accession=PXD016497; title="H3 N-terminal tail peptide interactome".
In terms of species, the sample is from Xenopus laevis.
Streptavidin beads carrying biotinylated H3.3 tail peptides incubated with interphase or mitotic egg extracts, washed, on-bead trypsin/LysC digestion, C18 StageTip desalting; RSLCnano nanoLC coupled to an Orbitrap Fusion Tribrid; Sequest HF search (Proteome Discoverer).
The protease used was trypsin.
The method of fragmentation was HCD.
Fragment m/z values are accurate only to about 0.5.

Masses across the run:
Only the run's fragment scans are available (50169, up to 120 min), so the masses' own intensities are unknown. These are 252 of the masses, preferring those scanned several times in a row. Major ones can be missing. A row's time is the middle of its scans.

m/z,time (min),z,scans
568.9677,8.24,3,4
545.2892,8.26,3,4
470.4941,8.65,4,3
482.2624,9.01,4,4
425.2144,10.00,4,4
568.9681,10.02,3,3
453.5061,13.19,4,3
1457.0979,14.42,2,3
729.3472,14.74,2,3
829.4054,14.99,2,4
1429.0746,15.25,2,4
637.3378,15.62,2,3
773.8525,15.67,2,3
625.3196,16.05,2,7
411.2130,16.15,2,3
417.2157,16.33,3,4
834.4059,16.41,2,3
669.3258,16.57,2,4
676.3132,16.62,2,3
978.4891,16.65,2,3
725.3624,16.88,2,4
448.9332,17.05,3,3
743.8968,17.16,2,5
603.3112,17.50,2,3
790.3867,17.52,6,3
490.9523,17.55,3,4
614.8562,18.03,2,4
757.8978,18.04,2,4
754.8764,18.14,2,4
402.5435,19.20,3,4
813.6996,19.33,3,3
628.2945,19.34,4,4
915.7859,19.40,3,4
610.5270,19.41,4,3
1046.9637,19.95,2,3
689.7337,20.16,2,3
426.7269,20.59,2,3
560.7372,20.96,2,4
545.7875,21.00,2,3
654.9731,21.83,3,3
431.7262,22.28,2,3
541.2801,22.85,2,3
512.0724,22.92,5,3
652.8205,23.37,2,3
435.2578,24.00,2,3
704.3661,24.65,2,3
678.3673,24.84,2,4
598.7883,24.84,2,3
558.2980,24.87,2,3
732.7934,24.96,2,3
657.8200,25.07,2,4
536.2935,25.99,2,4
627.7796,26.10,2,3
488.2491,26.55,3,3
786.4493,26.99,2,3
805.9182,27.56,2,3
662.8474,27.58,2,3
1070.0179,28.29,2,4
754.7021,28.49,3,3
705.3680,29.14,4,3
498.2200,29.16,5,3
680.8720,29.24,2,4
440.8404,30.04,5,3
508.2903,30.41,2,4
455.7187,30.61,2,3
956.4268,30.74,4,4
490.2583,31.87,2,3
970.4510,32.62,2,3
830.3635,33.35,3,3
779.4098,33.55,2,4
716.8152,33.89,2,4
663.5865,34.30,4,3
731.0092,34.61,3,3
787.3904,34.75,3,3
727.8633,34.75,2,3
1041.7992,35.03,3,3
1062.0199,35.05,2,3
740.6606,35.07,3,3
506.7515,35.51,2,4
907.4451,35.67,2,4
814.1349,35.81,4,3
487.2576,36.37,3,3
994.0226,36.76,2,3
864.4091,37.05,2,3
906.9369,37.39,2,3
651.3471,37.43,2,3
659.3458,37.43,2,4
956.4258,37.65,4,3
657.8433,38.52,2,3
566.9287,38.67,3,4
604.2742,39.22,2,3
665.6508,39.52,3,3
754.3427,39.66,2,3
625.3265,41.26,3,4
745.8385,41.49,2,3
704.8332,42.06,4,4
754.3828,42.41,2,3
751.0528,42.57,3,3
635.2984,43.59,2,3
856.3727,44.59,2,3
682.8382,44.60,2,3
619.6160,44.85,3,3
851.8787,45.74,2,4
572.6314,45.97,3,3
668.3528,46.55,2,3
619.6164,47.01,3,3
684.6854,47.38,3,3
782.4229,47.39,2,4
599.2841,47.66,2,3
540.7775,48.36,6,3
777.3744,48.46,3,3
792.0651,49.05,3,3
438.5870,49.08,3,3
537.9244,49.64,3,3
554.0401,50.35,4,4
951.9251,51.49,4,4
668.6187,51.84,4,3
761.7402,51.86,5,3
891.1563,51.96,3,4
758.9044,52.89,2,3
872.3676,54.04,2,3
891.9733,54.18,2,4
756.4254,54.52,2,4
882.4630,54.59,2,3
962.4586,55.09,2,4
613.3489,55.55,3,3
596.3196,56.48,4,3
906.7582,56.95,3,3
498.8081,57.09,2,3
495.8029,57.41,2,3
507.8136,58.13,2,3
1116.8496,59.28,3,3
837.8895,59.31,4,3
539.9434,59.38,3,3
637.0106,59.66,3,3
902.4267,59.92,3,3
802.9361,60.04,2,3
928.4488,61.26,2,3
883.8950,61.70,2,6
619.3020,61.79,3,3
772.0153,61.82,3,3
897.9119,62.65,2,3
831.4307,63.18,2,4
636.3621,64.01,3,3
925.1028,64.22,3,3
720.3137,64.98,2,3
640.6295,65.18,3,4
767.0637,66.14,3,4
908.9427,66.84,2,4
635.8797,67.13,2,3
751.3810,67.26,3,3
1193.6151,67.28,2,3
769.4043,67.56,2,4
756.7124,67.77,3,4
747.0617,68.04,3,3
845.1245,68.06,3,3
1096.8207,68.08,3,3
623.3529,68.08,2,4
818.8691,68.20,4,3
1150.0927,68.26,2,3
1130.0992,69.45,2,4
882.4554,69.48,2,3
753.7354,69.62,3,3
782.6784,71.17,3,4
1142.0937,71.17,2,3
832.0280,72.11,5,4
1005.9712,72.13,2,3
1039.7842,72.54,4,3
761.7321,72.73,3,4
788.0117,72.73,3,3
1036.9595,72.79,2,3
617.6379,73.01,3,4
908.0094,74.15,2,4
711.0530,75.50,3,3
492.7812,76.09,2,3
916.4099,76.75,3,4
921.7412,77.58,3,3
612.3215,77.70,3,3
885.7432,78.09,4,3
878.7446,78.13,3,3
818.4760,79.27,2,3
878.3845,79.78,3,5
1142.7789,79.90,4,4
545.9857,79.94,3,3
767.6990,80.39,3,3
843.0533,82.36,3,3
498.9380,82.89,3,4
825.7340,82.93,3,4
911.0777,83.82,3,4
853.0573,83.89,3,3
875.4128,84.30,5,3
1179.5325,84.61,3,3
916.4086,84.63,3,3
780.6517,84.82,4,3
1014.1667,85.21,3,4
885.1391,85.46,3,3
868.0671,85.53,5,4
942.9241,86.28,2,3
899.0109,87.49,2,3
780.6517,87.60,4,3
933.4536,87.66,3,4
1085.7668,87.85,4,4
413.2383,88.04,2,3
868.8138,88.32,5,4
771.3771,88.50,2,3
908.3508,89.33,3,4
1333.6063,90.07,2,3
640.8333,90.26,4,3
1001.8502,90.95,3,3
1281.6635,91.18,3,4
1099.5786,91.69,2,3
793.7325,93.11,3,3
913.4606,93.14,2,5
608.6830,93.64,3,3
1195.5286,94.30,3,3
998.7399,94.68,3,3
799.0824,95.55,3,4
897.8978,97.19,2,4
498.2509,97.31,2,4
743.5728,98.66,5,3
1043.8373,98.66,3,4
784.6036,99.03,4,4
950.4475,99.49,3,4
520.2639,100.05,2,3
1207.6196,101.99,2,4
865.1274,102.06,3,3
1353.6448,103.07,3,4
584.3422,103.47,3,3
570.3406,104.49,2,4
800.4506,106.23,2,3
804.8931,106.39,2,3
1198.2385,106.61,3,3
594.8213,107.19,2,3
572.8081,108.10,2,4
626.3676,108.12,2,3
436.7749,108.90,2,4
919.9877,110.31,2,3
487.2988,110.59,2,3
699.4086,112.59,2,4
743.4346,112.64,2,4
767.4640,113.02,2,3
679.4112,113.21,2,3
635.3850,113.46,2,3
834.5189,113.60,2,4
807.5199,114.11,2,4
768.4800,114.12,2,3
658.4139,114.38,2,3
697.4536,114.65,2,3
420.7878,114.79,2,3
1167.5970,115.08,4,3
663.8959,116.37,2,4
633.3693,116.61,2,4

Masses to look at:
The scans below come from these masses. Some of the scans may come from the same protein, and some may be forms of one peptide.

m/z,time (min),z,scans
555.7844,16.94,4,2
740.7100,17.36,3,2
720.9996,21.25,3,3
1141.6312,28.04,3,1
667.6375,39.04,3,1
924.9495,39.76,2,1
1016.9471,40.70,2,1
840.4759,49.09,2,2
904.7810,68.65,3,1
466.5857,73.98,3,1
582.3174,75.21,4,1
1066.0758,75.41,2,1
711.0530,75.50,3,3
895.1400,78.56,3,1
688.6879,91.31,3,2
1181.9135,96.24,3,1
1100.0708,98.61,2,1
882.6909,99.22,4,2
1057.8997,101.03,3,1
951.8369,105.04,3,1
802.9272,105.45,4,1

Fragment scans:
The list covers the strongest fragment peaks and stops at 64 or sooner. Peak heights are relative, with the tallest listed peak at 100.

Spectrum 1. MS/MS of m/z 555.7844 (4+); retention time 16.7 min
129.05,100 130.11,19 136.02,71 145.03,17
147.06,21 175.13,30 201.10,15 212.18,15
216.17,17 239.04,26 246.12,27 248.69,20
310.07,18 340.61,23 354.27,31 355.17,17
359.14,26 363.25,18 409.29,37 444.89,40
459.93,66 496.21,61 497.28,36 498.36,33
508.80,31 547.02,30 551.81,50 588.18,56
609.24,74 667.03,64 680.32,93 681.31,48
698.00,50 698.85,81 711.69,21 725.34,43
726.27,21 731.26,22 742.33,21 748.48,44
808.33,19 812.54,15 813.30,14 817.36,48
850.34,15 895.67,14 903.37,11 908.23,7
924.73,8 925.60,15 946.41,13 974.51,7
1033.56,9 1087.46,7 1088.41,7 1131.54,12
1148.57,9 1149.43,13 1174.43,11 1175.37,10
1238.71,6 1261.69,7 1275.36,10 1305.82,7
Explained peaks: 175.13: y1; 246.12: y2; 359.14: y3; 496.21: y4; 248.69: y4^2+; 609.24: y5; 680.32: y6; 340.61: y6^2+; 817.36: y7; 409.29: y7^2+; 459.93: y8^2+; 1033.56: y9; 1148.57: y10; 1261.69: y11; 667.03: y12^2+; 748.48: y13^2+; 924.73: y16^2+; 974.51: y17^2+; 698.00: y19^3+; 216.17: b2; 588.18: b6; 725.34: b7; 363.25: b7^2+; 444.89: b8^2+ or y12^3+; 808.33: y14-NH3^2+ or y14-H2O^2+; 136.02: imm Y; 681.31: y6 13C; 726.27: b7 13C
Candidate sequences:
  KSGVTDHYALDDTHALHLAR (prob. 99%)

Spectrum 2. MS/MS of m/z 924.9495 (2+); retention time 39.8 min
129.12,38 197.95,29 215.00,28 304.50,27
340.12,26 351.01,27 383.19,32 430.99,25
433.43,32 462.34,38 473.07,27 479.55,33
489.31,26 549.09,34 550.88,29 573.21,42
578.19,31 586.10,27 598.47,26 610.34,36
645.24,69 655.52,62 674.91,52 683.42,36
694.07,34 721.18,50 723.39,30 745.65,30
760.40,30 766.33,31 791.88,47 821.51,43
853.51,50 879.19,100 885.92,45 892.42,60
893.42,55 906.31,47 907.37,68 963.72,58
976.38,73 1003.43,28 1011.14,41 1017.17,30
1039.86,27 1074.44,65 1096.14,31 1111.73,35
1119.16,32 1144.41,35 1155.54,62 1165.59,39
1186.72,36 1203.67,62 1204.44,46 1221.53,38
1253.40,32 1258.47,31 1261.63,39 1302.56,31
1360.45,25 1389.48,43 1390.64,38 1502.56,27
Explained peaks: 489.31: y4; 645.24: y6; 760.40: y7; 1003.43: y9; 1074.44: y10; 1203.67: y11; 1302.56: y12; 1389.48: y13; 1502.56: y14; 1261.63: b13; 1360.45: b14; 1390.64: y13 13C
Candidate sequences:
  TASSISVEADQDGVTVNR (prob. 99%)

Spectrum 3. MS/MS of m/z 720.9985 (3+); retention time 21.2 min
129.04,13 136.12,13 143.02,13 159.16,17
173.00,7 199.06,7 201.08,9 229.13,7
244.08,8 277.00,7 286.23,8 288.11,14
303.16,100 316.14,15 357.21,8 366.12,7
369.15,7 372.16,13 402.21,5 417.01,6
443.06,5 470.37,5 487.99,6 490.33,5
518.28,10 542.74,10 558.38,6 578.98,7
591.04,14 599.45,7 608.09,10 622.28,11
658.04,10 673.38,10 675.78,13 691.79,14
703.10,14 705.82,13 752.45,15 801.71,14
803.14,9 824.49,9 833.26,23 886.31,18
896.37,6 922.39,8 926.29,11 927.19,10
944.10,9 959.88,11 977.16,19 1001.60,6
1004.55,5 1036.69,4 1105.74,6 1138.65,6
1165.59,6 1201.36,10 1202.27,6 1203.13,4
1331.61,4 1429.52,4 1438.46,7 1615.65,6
Explained peaks: 303.16: y2; 288.11: y4^2+; 803.14: y6; 673.38: y12^2+; 752.45: y14^2+; 801.71: y15^2+; 959.88: y18^2+; 143.02: b2; 244.08: b3; 129.04: y1-H2O; 286.23: y2-NH3; 558.38: y4-NH3; 1036.69: y20-H2O^2+; 542.74: y10-NH3^2+ or y10-H2O^2+; 922.39: y17-NH3^2+ or y17-H2O^2+
Candidate sequences:
  AATGEEVSAEDLGGADLHC[Dioxidation]RK (prob. 40%)

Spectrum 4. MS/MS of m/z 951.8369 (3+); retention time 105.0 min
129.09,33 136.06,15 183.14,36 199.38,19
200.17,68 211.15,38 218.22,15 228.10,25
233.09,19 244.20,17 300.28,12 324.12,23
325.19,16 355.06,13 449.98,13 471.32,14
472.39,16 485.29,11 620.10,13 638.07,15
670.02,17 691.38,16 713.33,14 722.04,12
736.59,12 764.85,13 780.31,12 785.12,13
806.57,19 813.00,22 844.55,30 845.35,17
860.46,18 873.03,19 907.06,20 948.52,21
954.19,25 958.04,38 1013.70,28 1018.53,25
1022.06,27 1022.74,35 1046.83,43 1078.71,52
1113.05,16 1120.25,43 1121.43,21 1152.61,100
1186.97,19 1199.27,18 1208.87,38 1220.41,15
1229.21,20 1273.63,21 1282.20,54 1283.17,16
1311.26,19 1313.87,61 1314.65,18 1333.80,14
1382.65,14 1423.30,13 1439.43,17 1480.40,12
Explained peaks: 218.22: y2; 1382.65: y13; 844.55: y16^2+; 958.04: y18^2+; 1022.06: y19^2+; 1078.71: y20^2+; 1208.87: y22^2+; 1313.87: y24^2+; 228.10: b2; 736.59: b13^2+; 129.09: y1-H2O; 211.15: b2-NH3; 200.17: a2 or y2-H2O; 136.06: imm Y
Candidate sequences:
  NIPLIFLQNITGFM[Oxidation]VGRDYEAGGIAK (prob. 90%)

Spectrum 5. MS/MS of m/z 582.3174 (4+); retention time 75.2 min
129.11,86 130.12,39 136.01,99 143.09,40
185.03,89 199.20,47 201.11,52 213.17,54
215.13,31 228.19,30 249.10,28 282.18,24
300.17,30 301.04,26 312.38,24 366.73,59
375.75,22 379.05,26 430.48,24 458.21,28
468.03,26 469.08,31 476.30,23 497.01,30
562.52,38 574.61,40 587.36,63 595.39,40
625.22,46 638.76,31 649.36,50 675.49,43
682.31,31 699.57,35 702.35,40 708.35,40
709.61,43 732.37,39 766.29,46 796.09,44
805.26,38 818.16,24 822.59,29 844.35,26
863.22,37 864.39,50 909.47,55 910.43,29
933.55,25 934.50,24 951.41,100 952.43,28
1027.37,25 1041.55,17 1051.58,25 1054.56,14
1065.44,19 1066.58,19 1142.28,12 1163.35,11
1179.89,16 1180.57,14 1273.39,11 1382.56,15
Explained peaks: 562.52: y5; 649.36: y6; 909.47: y8; 1065.44: y10; 732.37: y14^2+; 375.75: b7^2+; 574.61: b11^2+; 709.61: b14^2+; 766.29: b15^2+; 129.11: y1-H2O; 249.10: a2 or b4^2+; 136.01: imm Y; 910.43: y8 13C
Candidate sequences:
  IYGYPVGIIGNNGVLFSESAKK (prob. 90%)

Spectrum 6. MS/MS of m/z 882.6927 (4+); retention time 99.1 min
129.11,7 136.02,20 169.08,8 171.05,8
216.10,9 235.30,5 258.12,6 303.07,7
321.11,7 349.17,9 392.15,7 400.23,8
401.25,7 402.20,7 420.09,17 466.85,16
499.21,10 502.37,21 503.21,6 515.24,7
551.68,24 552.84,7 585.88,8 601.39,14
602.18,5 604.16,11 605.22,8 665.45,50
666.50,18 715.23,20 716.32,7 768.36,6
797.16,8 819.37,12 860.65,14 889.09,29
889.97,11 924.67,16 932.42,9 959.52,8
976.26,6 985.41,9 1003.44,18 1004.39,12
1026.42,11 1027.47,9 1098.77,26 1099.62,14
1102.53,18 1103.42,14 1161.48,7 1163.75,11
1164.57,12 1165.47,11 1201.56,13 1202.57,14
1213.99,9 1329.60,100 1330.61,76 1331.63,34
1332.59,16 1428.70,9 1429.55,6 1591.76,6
Explained peaks: 303.07: y2; 515.24: y4; 258.12: y4^2+; 959.52: y8; 1161.48: y10; 1329.60: y12; 665.45: y12^2+; 1428.70: y13; 1591.76: y14; 889.09: y17^2+; 924.67: y18^2+; 1026.42: y20^2+; 1098.77: y22^2+; 1213.99: y24^2+; 604.16: b6; 819.37: b8; 932.42: b9; 466.85: b9^2+; 1003.44: b10; 502.37: b10^2+; 1102.53: b11; 551.68: b11^2+; 1201.56: b12; 601.39: b12^2+; 129.11: y1-H2O; 985.41: b10-H2O; 136.02: imm Y; 1004.39: b10 13C; 1103.42: b11 13C; 1330.61: y12 13C; 1429.55: y13 13C
Candidate sequences:
  MSSQGISQIAVVMGSCTAGGAYVPAMADESIIVRK (prob. 99%)

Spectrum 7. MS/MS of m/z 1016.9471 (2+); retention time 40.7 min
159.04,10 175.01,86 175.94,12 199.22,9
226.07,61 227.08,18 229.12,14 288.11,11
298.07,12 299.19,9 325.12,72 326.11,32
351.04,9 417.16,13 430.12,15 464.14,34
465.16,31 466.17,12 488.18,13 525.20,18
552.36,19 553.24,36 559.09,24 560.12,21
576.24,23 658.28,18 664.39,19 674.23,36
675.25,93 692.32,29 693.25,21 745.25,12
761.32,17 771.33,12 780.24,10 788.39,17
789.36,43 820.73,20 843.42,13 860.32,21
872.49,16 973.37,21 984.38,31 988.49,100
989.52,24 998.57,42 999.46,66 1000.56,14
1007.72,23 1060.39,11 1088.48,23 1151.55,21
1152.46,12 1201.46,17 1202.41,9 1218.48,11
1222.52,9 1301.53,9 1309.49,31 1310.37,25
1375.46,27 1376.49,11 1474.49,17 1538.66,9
Explained peaks: 175.01: y1; 560.12: y4; 675.25: y5; 860.32: y8; 973.37: y9; 1088.48: y10; 1375.46: y13; 1474.49: y14; 430.12: b5; 559.09: b6; 658.28: b7; 745.25: b8; 1060.39: b11; 226.07: b3-H2O; 1007.72: p-H2O^2+; 1376.49: y13 13C
Candidate sequences:
  AATGEEVSAEDLGGADLHC[Dioxidation]R (prob. 85%)

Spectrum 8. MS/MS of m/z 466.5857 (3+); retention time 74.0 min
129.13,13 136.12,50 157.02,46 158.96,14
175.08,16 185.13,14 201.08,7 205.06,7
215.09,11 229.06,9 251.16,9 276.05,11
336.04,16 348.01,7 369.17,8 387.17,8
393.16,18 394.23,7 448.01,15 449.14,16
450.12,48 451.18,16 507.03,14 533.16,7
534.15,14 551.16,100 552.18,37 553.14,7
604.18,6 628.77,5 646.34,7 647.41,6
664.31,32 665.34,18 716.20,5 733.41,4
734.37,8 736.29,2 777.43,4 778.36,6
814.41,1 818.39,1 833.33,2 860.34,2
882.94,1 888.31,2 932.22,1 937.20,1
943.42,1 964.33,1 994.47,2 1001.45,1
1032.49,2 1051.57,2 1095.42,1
Explained peaks: 175.08: y1; 393.16: y3; 450.12: y4; 551.16: y5; 276.05: y5^2+; 664.31: y6; 777.43: y7; 185.13: b2; 348.01: b3; 734.37: b7; 229.06: y2-NH3; 533.16: y5-H2O; 534.15: y5-NH3; 646.34: y6-H2O; 1032.49: y10-H2O; 387.17: b4-H2O; 157.02: y1-H2O or a2; 136.12: imm Y; 451.18: y4 13C; 552.18: y5 13C
Candidate sequences:
  ALYGDTLITGFAR (prob. 99%)

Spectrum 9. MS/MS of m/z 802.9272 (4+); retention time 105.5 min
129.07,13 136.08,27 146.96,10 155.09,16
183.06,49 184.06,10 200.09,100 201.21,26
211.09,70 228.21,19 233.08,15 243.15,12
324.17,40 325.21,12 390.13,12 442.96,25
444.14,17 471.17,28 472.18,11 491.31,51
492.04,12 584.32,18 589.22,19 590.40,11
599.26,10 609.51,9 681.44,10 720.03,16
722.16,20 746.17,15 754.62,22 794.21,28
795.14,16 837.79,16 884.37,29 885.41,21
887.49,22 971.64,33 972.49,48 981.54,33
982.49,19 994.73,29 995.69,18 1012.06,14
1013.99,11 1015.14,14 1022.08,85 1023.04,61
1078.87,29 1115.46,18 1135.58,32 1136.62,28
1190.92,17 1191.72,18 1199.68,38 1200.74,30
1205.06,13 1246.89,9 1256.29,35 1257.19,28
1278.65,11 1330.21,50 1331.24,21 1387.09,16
Compared with scan 4, this peptide measures about 355.19 Da heavier. Recurring here: that scan's b2. Moved by the same mass, divided by the ion's charge: that scan's y16^2+ to 1022.08 (y20^2+ here), y18^2+ to 1135.58 (y22^2+ here), y19^2+ to 1199.68 (y23^2+ here), y20^2+ to 1256.29 (y24^2+ here).
Explained peaks: 146.96: y1; 390.13: y4; 589.22: y6; 887.49: y10; 754.62: y15^2+; 971.64: y19^2+; 1022.08: y20^2+; 1078.87: y21^2+; 1135.58: y22^2+; 1199.68: y23^2+; 1256.29: y24^2+; 994.73: y28^3+; 228.21: b2; 129.07: y1-H2O; 211.09: b2-NH3; 681.44: b6-NH3; 200.09: a2 or y2-H2O; 136.08: imm Y
Candidate sequences:
  NIPLIFLQNITGFMVGRDYEAGGIAKDGAK (prob. 90%)

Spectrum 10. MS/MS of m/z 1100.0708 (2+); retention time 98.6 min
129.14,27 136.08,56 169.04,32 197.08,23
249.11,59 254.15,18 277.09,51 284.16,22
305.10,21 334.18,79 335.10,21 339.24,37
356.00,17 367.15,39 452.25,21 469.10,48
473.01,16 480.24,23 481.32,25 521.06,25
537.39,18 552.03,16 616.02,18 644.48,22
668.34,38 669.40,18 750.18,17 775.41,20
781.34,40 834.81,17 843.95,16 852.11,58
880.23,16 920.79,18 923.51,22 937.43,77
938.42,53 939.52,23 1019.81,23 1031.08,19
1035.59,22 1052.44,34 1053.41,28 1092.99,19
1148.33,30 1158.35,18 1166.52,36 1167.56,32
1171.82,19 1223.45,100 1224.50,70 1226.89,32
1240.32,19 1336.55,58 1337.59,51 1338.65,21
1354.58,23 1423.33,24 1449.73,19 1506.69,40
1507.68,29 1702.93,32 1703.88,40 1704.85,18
Explained peaks: 305.10: y3; 521.06: y5; 668.34: y6; 781.34: y7; 937.43: y9; 1052.44: y10; 1166.52: y11; 1223.45: y12; 1336.55: y13; 1449.73: y14; 1506.69: y15; 1702.93: y17; 852.11: y17^2+; 277.09: b2; 334.18: b3; 750.18: b7; 129.14: y1-H2O; 249.11: a2; 136.08: imm Y; 669.40: y6 13C; 938.42: y9 13C; 1053.41: y10 13C; 1167.56: y11 13C; 1224.50: y12 13C; 1337.59: y13 13C; 1507.68: y15 13C; 1703.88: y17 13C
Candidate sequences:
  IYGYPVGIIGNN[Deamidated]GVLFSESAK (prob. 95%)

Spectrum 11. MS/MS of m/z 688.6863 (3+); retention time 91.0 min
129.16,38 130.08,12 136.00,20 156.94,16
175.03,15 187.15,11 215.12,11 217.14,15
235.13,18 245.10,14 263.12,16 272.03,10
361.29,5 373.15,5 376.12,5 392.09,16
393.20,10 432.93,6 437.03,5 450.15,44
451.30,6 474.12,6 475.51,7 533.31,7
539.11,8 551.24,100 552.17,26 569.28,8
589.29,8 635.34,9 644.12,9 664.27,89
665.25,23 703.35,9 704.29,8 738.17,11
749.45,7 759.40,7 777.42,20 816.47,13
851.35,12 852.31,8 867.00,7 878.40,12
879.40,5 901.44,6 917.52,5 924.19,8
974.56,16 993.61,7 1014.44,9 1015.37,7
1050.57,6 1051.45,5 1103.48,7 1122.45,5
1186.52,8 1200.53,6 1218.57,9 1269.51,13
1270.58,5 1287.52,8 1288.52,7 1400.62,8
Compared with scan 8, this peptide measures about 666.30 Da heavier. Shared peaks include scan 8's y1, y3, y4, y5, y6 and y7. Shifted by that mass: that scan's b2 to 851.35 (b7 here), b3 to 1014.44 (b8 here), b7 to 1400.62 (b12 here).
Explained peaks: 175.03: y1; 393.20: y3; 450.15: y4; 551.24: y5; 664.27: y6; 777.42: y7; 878.40: y8; 1050.57: y10; 263.12: b2; 392.09: b3; 539.11: b4; 738.17: b6; 851.35: b7; 1014.44: b8; 1186.52: b10; 1287.52: b11; 644.12: b11^2+; 1400.62: b12; 156.94: y1-H2O; 376.12: y3-NH3; 533.31: y5-H2O; 759.40: y7-H2O; 245.10: b2-H2O; 1269.51: b11-H2O; 635.34: b11-H2O^2+; 235.13: a2; 136.00: imm Y; 451.30: y4 13C; 552.17: y5 13C; 665.25: y6 13C; 852.31: b7 13C; 879.40: y8 13C; 1015.37: b8 13C; 1051.45: y10 13C; 1270.58: b11-H2O 13C; 1288.52: b11 13C
Candidate sequences:
  FDEFKALYGDTLITGFAR (prob. 99%)

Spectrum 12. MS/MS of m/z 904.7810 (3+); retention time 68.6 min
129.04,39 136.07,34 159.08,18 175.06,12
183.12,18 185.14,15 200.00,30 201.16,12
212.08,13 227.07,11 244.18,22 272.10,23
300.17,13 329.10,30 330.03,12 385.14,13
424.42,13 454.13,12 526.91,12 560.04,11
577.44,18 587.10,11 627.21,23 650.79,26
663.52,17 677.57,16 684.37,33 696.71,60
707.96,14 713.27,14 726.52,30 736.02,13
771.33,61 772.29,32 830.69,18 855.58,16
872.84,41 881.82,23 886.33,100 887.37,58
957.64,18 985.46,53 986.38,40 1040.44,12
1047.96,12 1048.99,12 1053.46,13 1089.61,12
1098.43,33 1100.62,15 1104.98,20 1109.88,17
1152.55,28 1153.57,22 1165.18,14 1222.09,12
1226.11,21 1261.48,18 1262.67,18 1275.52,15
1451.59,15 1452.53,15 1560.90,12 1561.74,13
Explained peaks: 175.06: y1; 272.10: y2; 385.14: y3; 627.21: y6; 684.37: y7; 771.33: y8; 886.33: y9; 985.46: y10; 1098.43: y11; 1261.48: y12; 1100.62: y20^2+; 200.00: b2; 329.10: b3; 1152.55: b10; 1451.59: b13; 726.52: b13^2+; 855.58: b15-H2O^2+; 136.07: imm Y; 772.29: y8 13C; 887.37: y9 13C; 986.38: y10 13C; 1153.57: b10 13C; 1262.67: y12 13C; 1452.53: b13 13C
Candidate sequences:
  AQEIAM[Oxidation]QNHLPCVYLVDSGGANLPR (prob. 99%)

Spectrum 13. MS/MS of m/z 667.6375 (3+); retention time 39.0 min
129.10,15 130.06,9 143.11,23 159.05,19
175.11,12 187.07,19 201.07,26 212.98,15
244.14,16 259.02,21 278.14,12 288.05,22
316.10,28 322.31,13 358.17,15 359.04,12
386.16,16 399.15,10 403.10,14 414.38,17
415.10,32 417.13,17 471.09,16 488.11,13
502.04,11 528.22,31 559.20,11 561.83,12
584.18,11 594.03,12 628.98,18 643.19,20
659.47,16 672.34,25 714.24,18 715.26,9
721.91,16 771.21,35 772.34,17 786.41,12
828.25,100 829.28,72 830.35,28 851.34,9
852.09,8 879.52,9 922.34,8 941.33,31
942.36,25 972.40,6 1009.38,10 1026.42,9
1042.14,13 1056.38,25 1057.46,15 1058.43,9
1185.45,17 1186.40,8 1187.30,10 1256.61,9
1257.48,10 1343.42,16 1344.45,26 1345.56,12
Compared with scan 7, this peptide measures about 31.99 Da lighter. Recurring here: scan 7's b6 and y1. Shifted by that mass: scan 7's y4 to 528.22, y5 to 643.19, y8 to 828.25, y9 to 941.33, y10 to 1056.38.
Explained peaks: 175.11: y1; 278.14: y2; 415.10: y3; 528.22: y4; 643.19: y5; 714.24: y6; 771.21: y7; 386.16: y7^2+; 828.25: y8; 941.33: y9; 1056.38: y10; 1185.45: y11; 1256.61: y12; 628.98: y12^2+; 1343.42: y13; 672.34: y13^2+; 721.91: y14^2+; 786.41: y15^2+; 851.34: y16^2+; 879.52: y17^2+; 143.11: b2; 244.14: b3; 559.20: b6; 584.18: y11-H2O^2+; 715.26: y6 13C; 772.34: y7 13C; 1057.46: y10 13C; 1186.40: y11 13C
Candidate sequences:
  AATGEEVSAEDLGGADLHCR (prob. 99%)

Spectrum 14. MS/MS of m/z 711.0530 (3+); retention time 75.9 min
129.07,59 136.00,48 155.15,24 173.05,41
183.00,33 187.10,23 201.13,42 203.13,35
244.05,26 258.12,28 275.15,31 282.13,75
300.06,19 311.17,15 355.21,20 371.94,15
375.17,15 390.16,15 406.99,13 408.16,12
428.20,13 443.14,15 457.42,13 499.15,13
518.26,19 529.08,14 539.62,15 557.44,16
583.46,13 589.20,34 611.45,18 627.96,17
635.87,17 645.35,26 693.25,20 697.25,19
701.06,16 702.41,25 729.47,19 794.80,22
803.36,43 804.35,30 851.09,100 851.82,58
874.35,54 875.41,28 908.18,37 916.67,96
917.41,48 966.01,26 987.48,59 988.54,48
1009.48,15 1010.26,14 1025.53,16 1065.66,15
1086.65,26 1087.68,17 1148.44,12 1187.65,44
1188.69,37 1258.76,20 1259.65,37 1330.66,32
Explained peaks: 275.15: y2; 390.16: y3; 518.26: y4; 589.20: y5; 702.41: y6; 803.36: y7; 874.35: y8; 987.48: y9; 1086.65: y10; 1187.65: y11; 1258.76: y12; 729.47: y14^2+; 851.09: y17^2+; 916.67: y18^2+; 611.45: y18^3+; 966.01: y19^2+; 1009.48: y20^2+; 201.13: b2; 300.06: b3; 129.07: y1-H2O; 258.12: y2-NH3; 183.00: b2-H2O; 282.13: b3-H2O; 173.05: a2; 875.41: y8 13C; 988.54: y9 13C; 1087.68: y10 13C; 1188.69: y11 13C
Candidate sequences:
  ISVMGGEQAATVLATIAKDQK (prob. 99%)

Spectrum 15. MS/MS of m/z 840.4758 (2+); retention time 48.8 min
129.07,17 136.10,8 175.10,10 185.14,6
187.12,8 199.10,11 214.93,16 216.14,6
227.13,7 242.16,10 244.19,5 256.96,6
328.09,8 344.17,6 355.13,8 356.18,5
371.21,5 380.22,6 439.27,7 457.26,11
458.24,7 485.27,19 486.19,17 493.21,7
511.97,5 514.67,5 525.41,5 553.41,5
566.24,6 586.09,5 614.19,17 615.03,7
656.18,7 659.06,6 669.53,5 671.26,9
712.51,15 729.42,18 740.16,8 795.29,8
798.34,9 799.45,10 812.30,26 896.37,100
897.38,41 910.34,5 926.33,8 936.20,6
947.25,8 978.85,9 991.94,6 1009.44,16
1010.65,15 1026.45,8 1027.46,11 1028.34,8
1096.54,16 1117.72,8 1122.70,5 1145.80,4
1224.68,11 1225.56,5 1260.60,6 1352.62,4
Explained peaks: 175.10: y1; 799.45: y7; 896.37: y8; 1009.44: y9; 1096.54: y10; 1224.68: y11; 1352.62: y12; 214.93: b2; 328.09: b3; 671.26: b6; 439.27: b4-NH3; 566.24: b5-H2O; 1260.60: b12-H2O; 187.12: a2; 897.38: y8 13C; 1225.56: y11 13C
Candidate sequences:
  TLLQQSLPPTAQQVR (prob. 99%)

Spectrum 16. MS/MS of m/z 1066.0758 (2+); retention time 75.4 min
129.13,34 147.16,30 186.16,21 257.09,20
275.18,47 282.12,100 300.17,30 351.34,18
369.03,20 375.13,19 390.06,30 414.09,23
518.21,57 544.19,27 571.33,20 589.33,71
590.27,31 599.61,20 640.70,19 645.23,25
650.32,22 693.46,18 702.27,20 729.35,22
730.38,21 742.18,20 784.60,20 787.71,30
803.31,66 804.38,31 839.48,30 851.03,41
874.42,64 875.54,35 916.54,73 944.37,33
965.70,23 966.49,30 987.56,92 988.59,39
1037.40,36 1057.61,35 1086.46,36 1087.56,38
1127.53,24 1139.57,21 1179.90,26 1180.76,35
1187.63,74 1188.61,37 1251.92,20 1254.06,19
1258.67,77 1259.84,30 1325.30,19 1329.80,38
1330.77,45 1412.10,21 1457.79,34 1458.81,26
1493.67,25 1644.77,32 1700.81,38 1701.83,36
The same neutral mass as scan 14, in a different charge state and at about the same time. Shared peaks include that scan's y9, y10, y11, y12, y14^2+, y17^2+, y18^2+ and y19^2+.
Explained peaks: 147.16: y1; 275.18: y2; 390.06: y3; 518.21: y4; 589.33: y5; 702.27: y6; 803.31: y7; 874.42: y8; 987.56: y9; 1086.46: y10; 1187.63: y11; 1258.67: y12; 1329.80: y13; 1457.79: y14; 729.35: y14^2+; 1700.81: y17; 851.03: y17^2+; 916.54: y18^2+; 966.49: y19^2+; 300.17: b3; 944.37: b10; 129.13: y1-H2O; 257.09: y2-H2O; 571.33: y5-H2O; 282.12: b3-H2O; 1127.53: b12-NH3; 590.27: y5 13C; 804.38: y7 13C; 875.54: y8 13C; 988.59: y9 13C; 1188.61: y11 13C; 1259.84: y12 13C; 1458.81: y14 13C; 1701.83: y17 13C
Candidate sequences:
  ISVMGGEQAATVLATIAKDQK (prob. 99%)

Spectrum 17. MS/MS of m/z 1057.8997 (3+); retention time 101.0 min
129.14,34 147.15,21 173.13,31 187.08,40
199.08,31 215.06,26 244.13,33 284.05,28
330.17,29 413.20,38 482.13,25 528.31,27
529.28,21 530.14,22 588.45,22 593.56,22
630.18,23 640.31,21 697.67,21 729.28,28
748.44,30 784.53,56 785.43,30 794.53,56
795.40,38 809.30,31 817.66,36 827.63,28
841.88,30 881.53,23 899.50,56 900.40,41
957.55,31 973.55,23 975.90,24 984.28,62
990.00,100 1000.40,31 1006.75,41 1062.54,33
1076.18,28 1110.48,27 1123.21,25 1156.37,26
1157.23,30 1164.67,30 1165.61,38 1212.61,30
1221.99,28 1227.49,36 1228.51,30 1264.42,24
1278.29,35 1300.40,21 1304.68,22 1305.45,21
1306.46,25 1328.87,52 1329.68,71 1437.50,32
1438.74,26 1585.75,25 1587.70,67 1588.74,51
Explained peaks: 147.15: y1; 630.18: y6; 729.28: y7; 899.50: y9; 1062.54: y10; 588.45: y11^2+; 1304.68: y12; 1587.70: y15; 794.53: y15^2+; 215.06: b2; 330.17: b3; 530.14: b5; 1227.49: b11; 1437.50: b13; 841.88: b15^2+; 1165.61: b21^2+; 1221.99: b22^2+; 1300.40: b24^2+; 1306.46: b12-H2O; 990.00: b18-H2O^2+; 187.08: a2; 881.53: y24^3+ or y9-H2O; 900.40: y9 13C; 1228.51: b11 13C; 1588.74: y15 13C
Candidate sequences:
  TLDVTVEKPEDPLFPADELYGIVGANLKK (prob. 99%)

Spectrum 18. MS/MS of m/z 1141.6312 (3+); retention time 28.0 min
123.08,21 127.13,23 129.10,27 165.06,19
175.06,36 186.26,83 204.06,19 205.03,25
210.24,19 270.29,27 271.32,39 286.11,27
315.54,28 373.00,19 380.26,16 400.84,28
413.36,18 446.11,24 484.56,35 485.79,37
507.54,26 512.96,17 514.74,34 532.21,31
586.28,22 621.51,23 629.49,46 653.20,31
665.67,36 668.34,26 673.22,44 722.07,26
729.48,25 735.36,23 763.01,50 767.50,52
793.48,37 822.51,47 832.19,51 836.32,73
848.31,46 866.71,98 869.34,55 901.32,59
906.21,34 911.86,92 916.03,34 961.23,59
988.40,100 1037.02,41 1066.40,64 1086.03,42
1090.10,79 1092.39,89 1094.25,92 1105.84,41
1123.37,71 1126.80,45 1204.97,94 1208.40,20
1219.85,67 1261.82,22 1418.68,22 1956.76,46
Explained peaks: no assignments
Candidate sequences: unknown

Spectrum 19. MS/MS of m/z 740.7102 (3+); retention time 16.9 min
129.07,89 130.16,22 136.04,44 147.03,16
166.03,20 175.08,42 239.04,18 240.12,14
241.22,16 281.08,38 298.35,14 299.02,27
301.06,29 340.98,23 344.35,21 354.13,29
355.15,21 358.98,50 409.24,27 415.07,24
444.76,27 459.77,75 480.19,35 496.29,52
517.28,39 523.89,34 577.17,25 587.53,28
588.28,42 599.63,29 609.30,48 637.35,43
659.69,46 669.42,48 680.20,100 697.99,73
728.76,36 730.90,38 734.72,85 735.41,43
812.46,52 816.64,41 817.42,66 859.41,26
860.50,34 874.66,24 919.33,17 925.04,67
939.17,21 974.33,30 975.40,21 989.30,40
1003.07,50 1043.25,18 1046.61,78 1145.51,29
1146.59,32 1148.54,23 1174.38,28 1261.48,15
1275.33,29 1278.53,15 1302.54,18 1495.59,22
Same neutral mass as scan 1, in a different charge state and at about the same time. The peaks in common include scan 1's y7, y7^2+, y8^2+, y10, y11, y16^2+, y17^2+ and y19^3+.
Explained peaks: 175.08: y1; 496.29: y4; 609.30: y5; 680.20: y6; 817.42: y7; 409.24: y7^2+; 459.77: y8^2+; 517.28: y9^2+; 1148.54: y10; 1261.48: y11; 1495.59: y13; 816.64: y14^2+; 874.66: y15^2+; 925.04: y16^2+; 974.33: y17^2+; 1003.07: y18^2+; 1046.61: y19^2+; 697.99: y19^3+; 588.28: b6; 444.76: b8^2+; 480.19: b9^2+; 1302.54: b12; 354.13: b4-H2O; 734.72: p-H2O^3+; 136.04: imm Y
Candidate sequences:
  KSGVTDHYALDDTHALHLAR (prob. 99%)

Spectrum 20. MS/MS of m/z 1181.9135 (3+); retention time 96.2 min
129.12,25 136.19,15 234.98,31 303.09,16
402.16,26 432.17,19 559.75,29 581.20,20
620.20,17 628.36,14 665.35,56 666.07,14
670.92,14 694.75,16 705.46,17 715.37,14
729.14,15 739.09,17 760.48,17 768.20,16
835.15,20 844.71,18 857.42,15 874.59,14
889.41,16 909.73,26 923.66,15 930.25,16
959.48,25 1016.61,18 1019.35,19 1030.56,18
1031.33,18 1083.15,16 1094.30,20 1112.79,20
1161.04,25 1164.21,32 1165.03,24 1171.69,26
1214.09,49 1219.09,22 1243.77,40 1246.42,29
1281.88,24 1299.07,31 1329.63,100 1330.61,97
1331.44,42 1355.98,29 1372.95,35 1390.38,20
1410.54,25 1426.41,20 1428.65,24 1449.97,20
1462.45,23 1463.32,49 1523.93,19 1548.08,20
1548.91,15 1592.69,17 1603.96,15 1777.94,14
Against scan 6, this peptide measures about 15.98 Da heavier. Shared peaks include scan 6's y2, y8, y12, y12^2+, y13, y17^2+ and y24^2+. Shifted by that mass, divided by the ion's charge: scan 6's b6 to 620.20, b8 to 835.15, b10 to 1019.35, b11^2+ to 559.75.
Explained peaks: 303.09: y2; 402.16: y3; 628.36: y5; 715.37: y6; 959.48: y8; 1030.56: y9; 581.20: y10^2+; 1329.63: y12; 665.35: y12^2+; 1428.65: y13; 889.41: y17^2+; 1164.21: y23^2+; 1214.09: y24^2+; 1299.07: y26^2+; 1548.08: y31^2+; 234.98: b2; 620.20: b6; 835.15: b8; 1019.35: b10; 559.75: b11^2+; 129.12: y1-H2O; 432.17: b4-H2O; 1330.61: y12 13C
Candidate sequences:
  M[Oxidation]SSQGISQIAVVMGSCTAGGAYVPAMADESIIVRK (prob. 99%)

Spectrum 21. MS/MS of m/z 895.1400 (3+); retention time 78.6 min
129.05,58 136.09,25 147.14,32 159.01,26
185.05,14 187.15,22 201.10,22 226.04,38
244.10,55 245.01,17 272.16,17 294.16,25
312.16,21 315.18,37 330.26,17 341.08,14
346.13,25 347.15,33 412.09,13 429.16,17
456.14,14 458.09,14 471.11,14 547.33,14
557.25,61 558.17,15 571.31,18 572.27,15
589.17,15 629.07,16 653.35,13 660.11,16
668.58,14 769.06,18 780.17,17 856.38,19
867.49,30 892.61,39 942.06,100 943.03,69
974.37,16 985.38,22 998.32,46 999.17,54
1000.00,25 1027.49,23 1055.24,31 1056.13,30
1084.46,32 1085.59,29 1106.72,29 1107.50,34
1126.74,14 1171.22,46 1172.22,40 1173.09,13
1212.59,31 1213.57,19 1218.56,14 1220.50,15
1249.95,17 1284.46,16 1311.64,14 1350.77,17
Explained peaks: 147.14: y1; 347.15: y3; 557.25: y5; 1027.49: y9; 1084.46: y10; 1212.59: y11; 1311.64: y12; 892.61: y17^2+; 942.06: y18^2+; 998.32: y19^2+; 1055.24: y20^2+; 1106.72: y21^2+; 1171.22: y22^2+; 1220.50: y23^2+; 187.15: b2; 244.10: b3; 129.05: y1-H2O; 226.04: b3-H2O; 159.01: a2; 315.18: a4; 136.09: imm Y; 558.17: y5 13C; 1213.57: y11 13C
Candidate sequences:
  VSGVECLIVANDATVKGGSYYPITVK (prob. 99%)

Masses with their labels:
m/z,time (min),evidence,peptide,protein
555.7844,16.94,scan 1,KSGVTDHYALDDTHALHLAR,mccc2.S
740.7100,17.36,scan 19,KSGVTDHYALDDTHALHLAR,mccc2.S
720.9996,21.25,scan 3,AATGEEVSAEDLGGADLHC[Dioxidation]RK (only a guess),"mccc2.S, if the peptide is right"
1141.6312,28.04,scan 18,no label,-
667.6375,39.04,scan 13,AATGEEVSAEDLGGADLHCR,mccc2.S
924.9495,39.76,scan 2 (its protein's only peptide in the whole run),TASSISVEADQDGVTVNR,gpatch4 (rests on one peptide)
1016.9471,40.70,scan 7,AATGEEVSAEDLGGADLHC[Dioxidation]R,mccc2.S
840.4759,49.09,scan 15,TLLQQSLPPTAQQVR,gga1.L
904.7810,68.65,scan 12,AQEIAM[Oxidation]QNHLPCVYLVDSGGANLPR,mccc2.S
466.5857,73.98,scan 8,ALYGDTLITGFAR,mccc2.S
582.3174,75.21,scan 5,IYGYPVGIIGNNGVLFSESAKK,a variant or close relative of mccc2.S
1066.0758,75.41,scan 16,ISVMGGEQAATVLATIAKDQK,mccc2.S
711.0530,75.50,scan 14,ISVMGGEQAATVLATIAKDQK,mccc2.S
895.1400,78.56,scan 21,VSGVECLIVANDATVKGGSYYPITVK,mccc2.S
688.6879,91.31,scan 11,FDEFKALYGDTLITGFAR,mccc2.S
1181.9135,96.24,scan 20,M[Oxidation]SSQGISQIAVVMGSCTAGGAYVPAMADESIIVRK,mccc2.S
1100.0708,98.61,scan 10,IYGYPVGIIGNN[Deamidated]GVLFSESAK,a variant or close relative of mccc2.S
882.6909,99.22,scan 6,MSSQGISQIAVVMGSCTAGGAYVPAMADESIIVRK,mccc2.S
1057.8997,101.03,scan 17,TLDVTVEKPEDPLFPADELYGIVGANLKK,mccc2.S
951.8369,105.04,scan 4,NIPLIFLQNITGFM[Oxidation]VGRDYEAGGIAK,mccc2.S
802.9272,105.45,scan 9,NIPLIFLQNITGFMVGRDYEAGGIAKDGAK,mccc2.S

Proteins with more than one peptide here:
- Scans 1, 4, 5, 6, 7, 8, 9, 10, 11, 12, 13, 14, 16, 17, 19, 20 and 21: 13 peptides of Methylcrotonoyl-CoA carboxylase beta chain, mitochondrial (mccc2.S, A2VD97) or of its close relatives. Scan 3 may belong here too.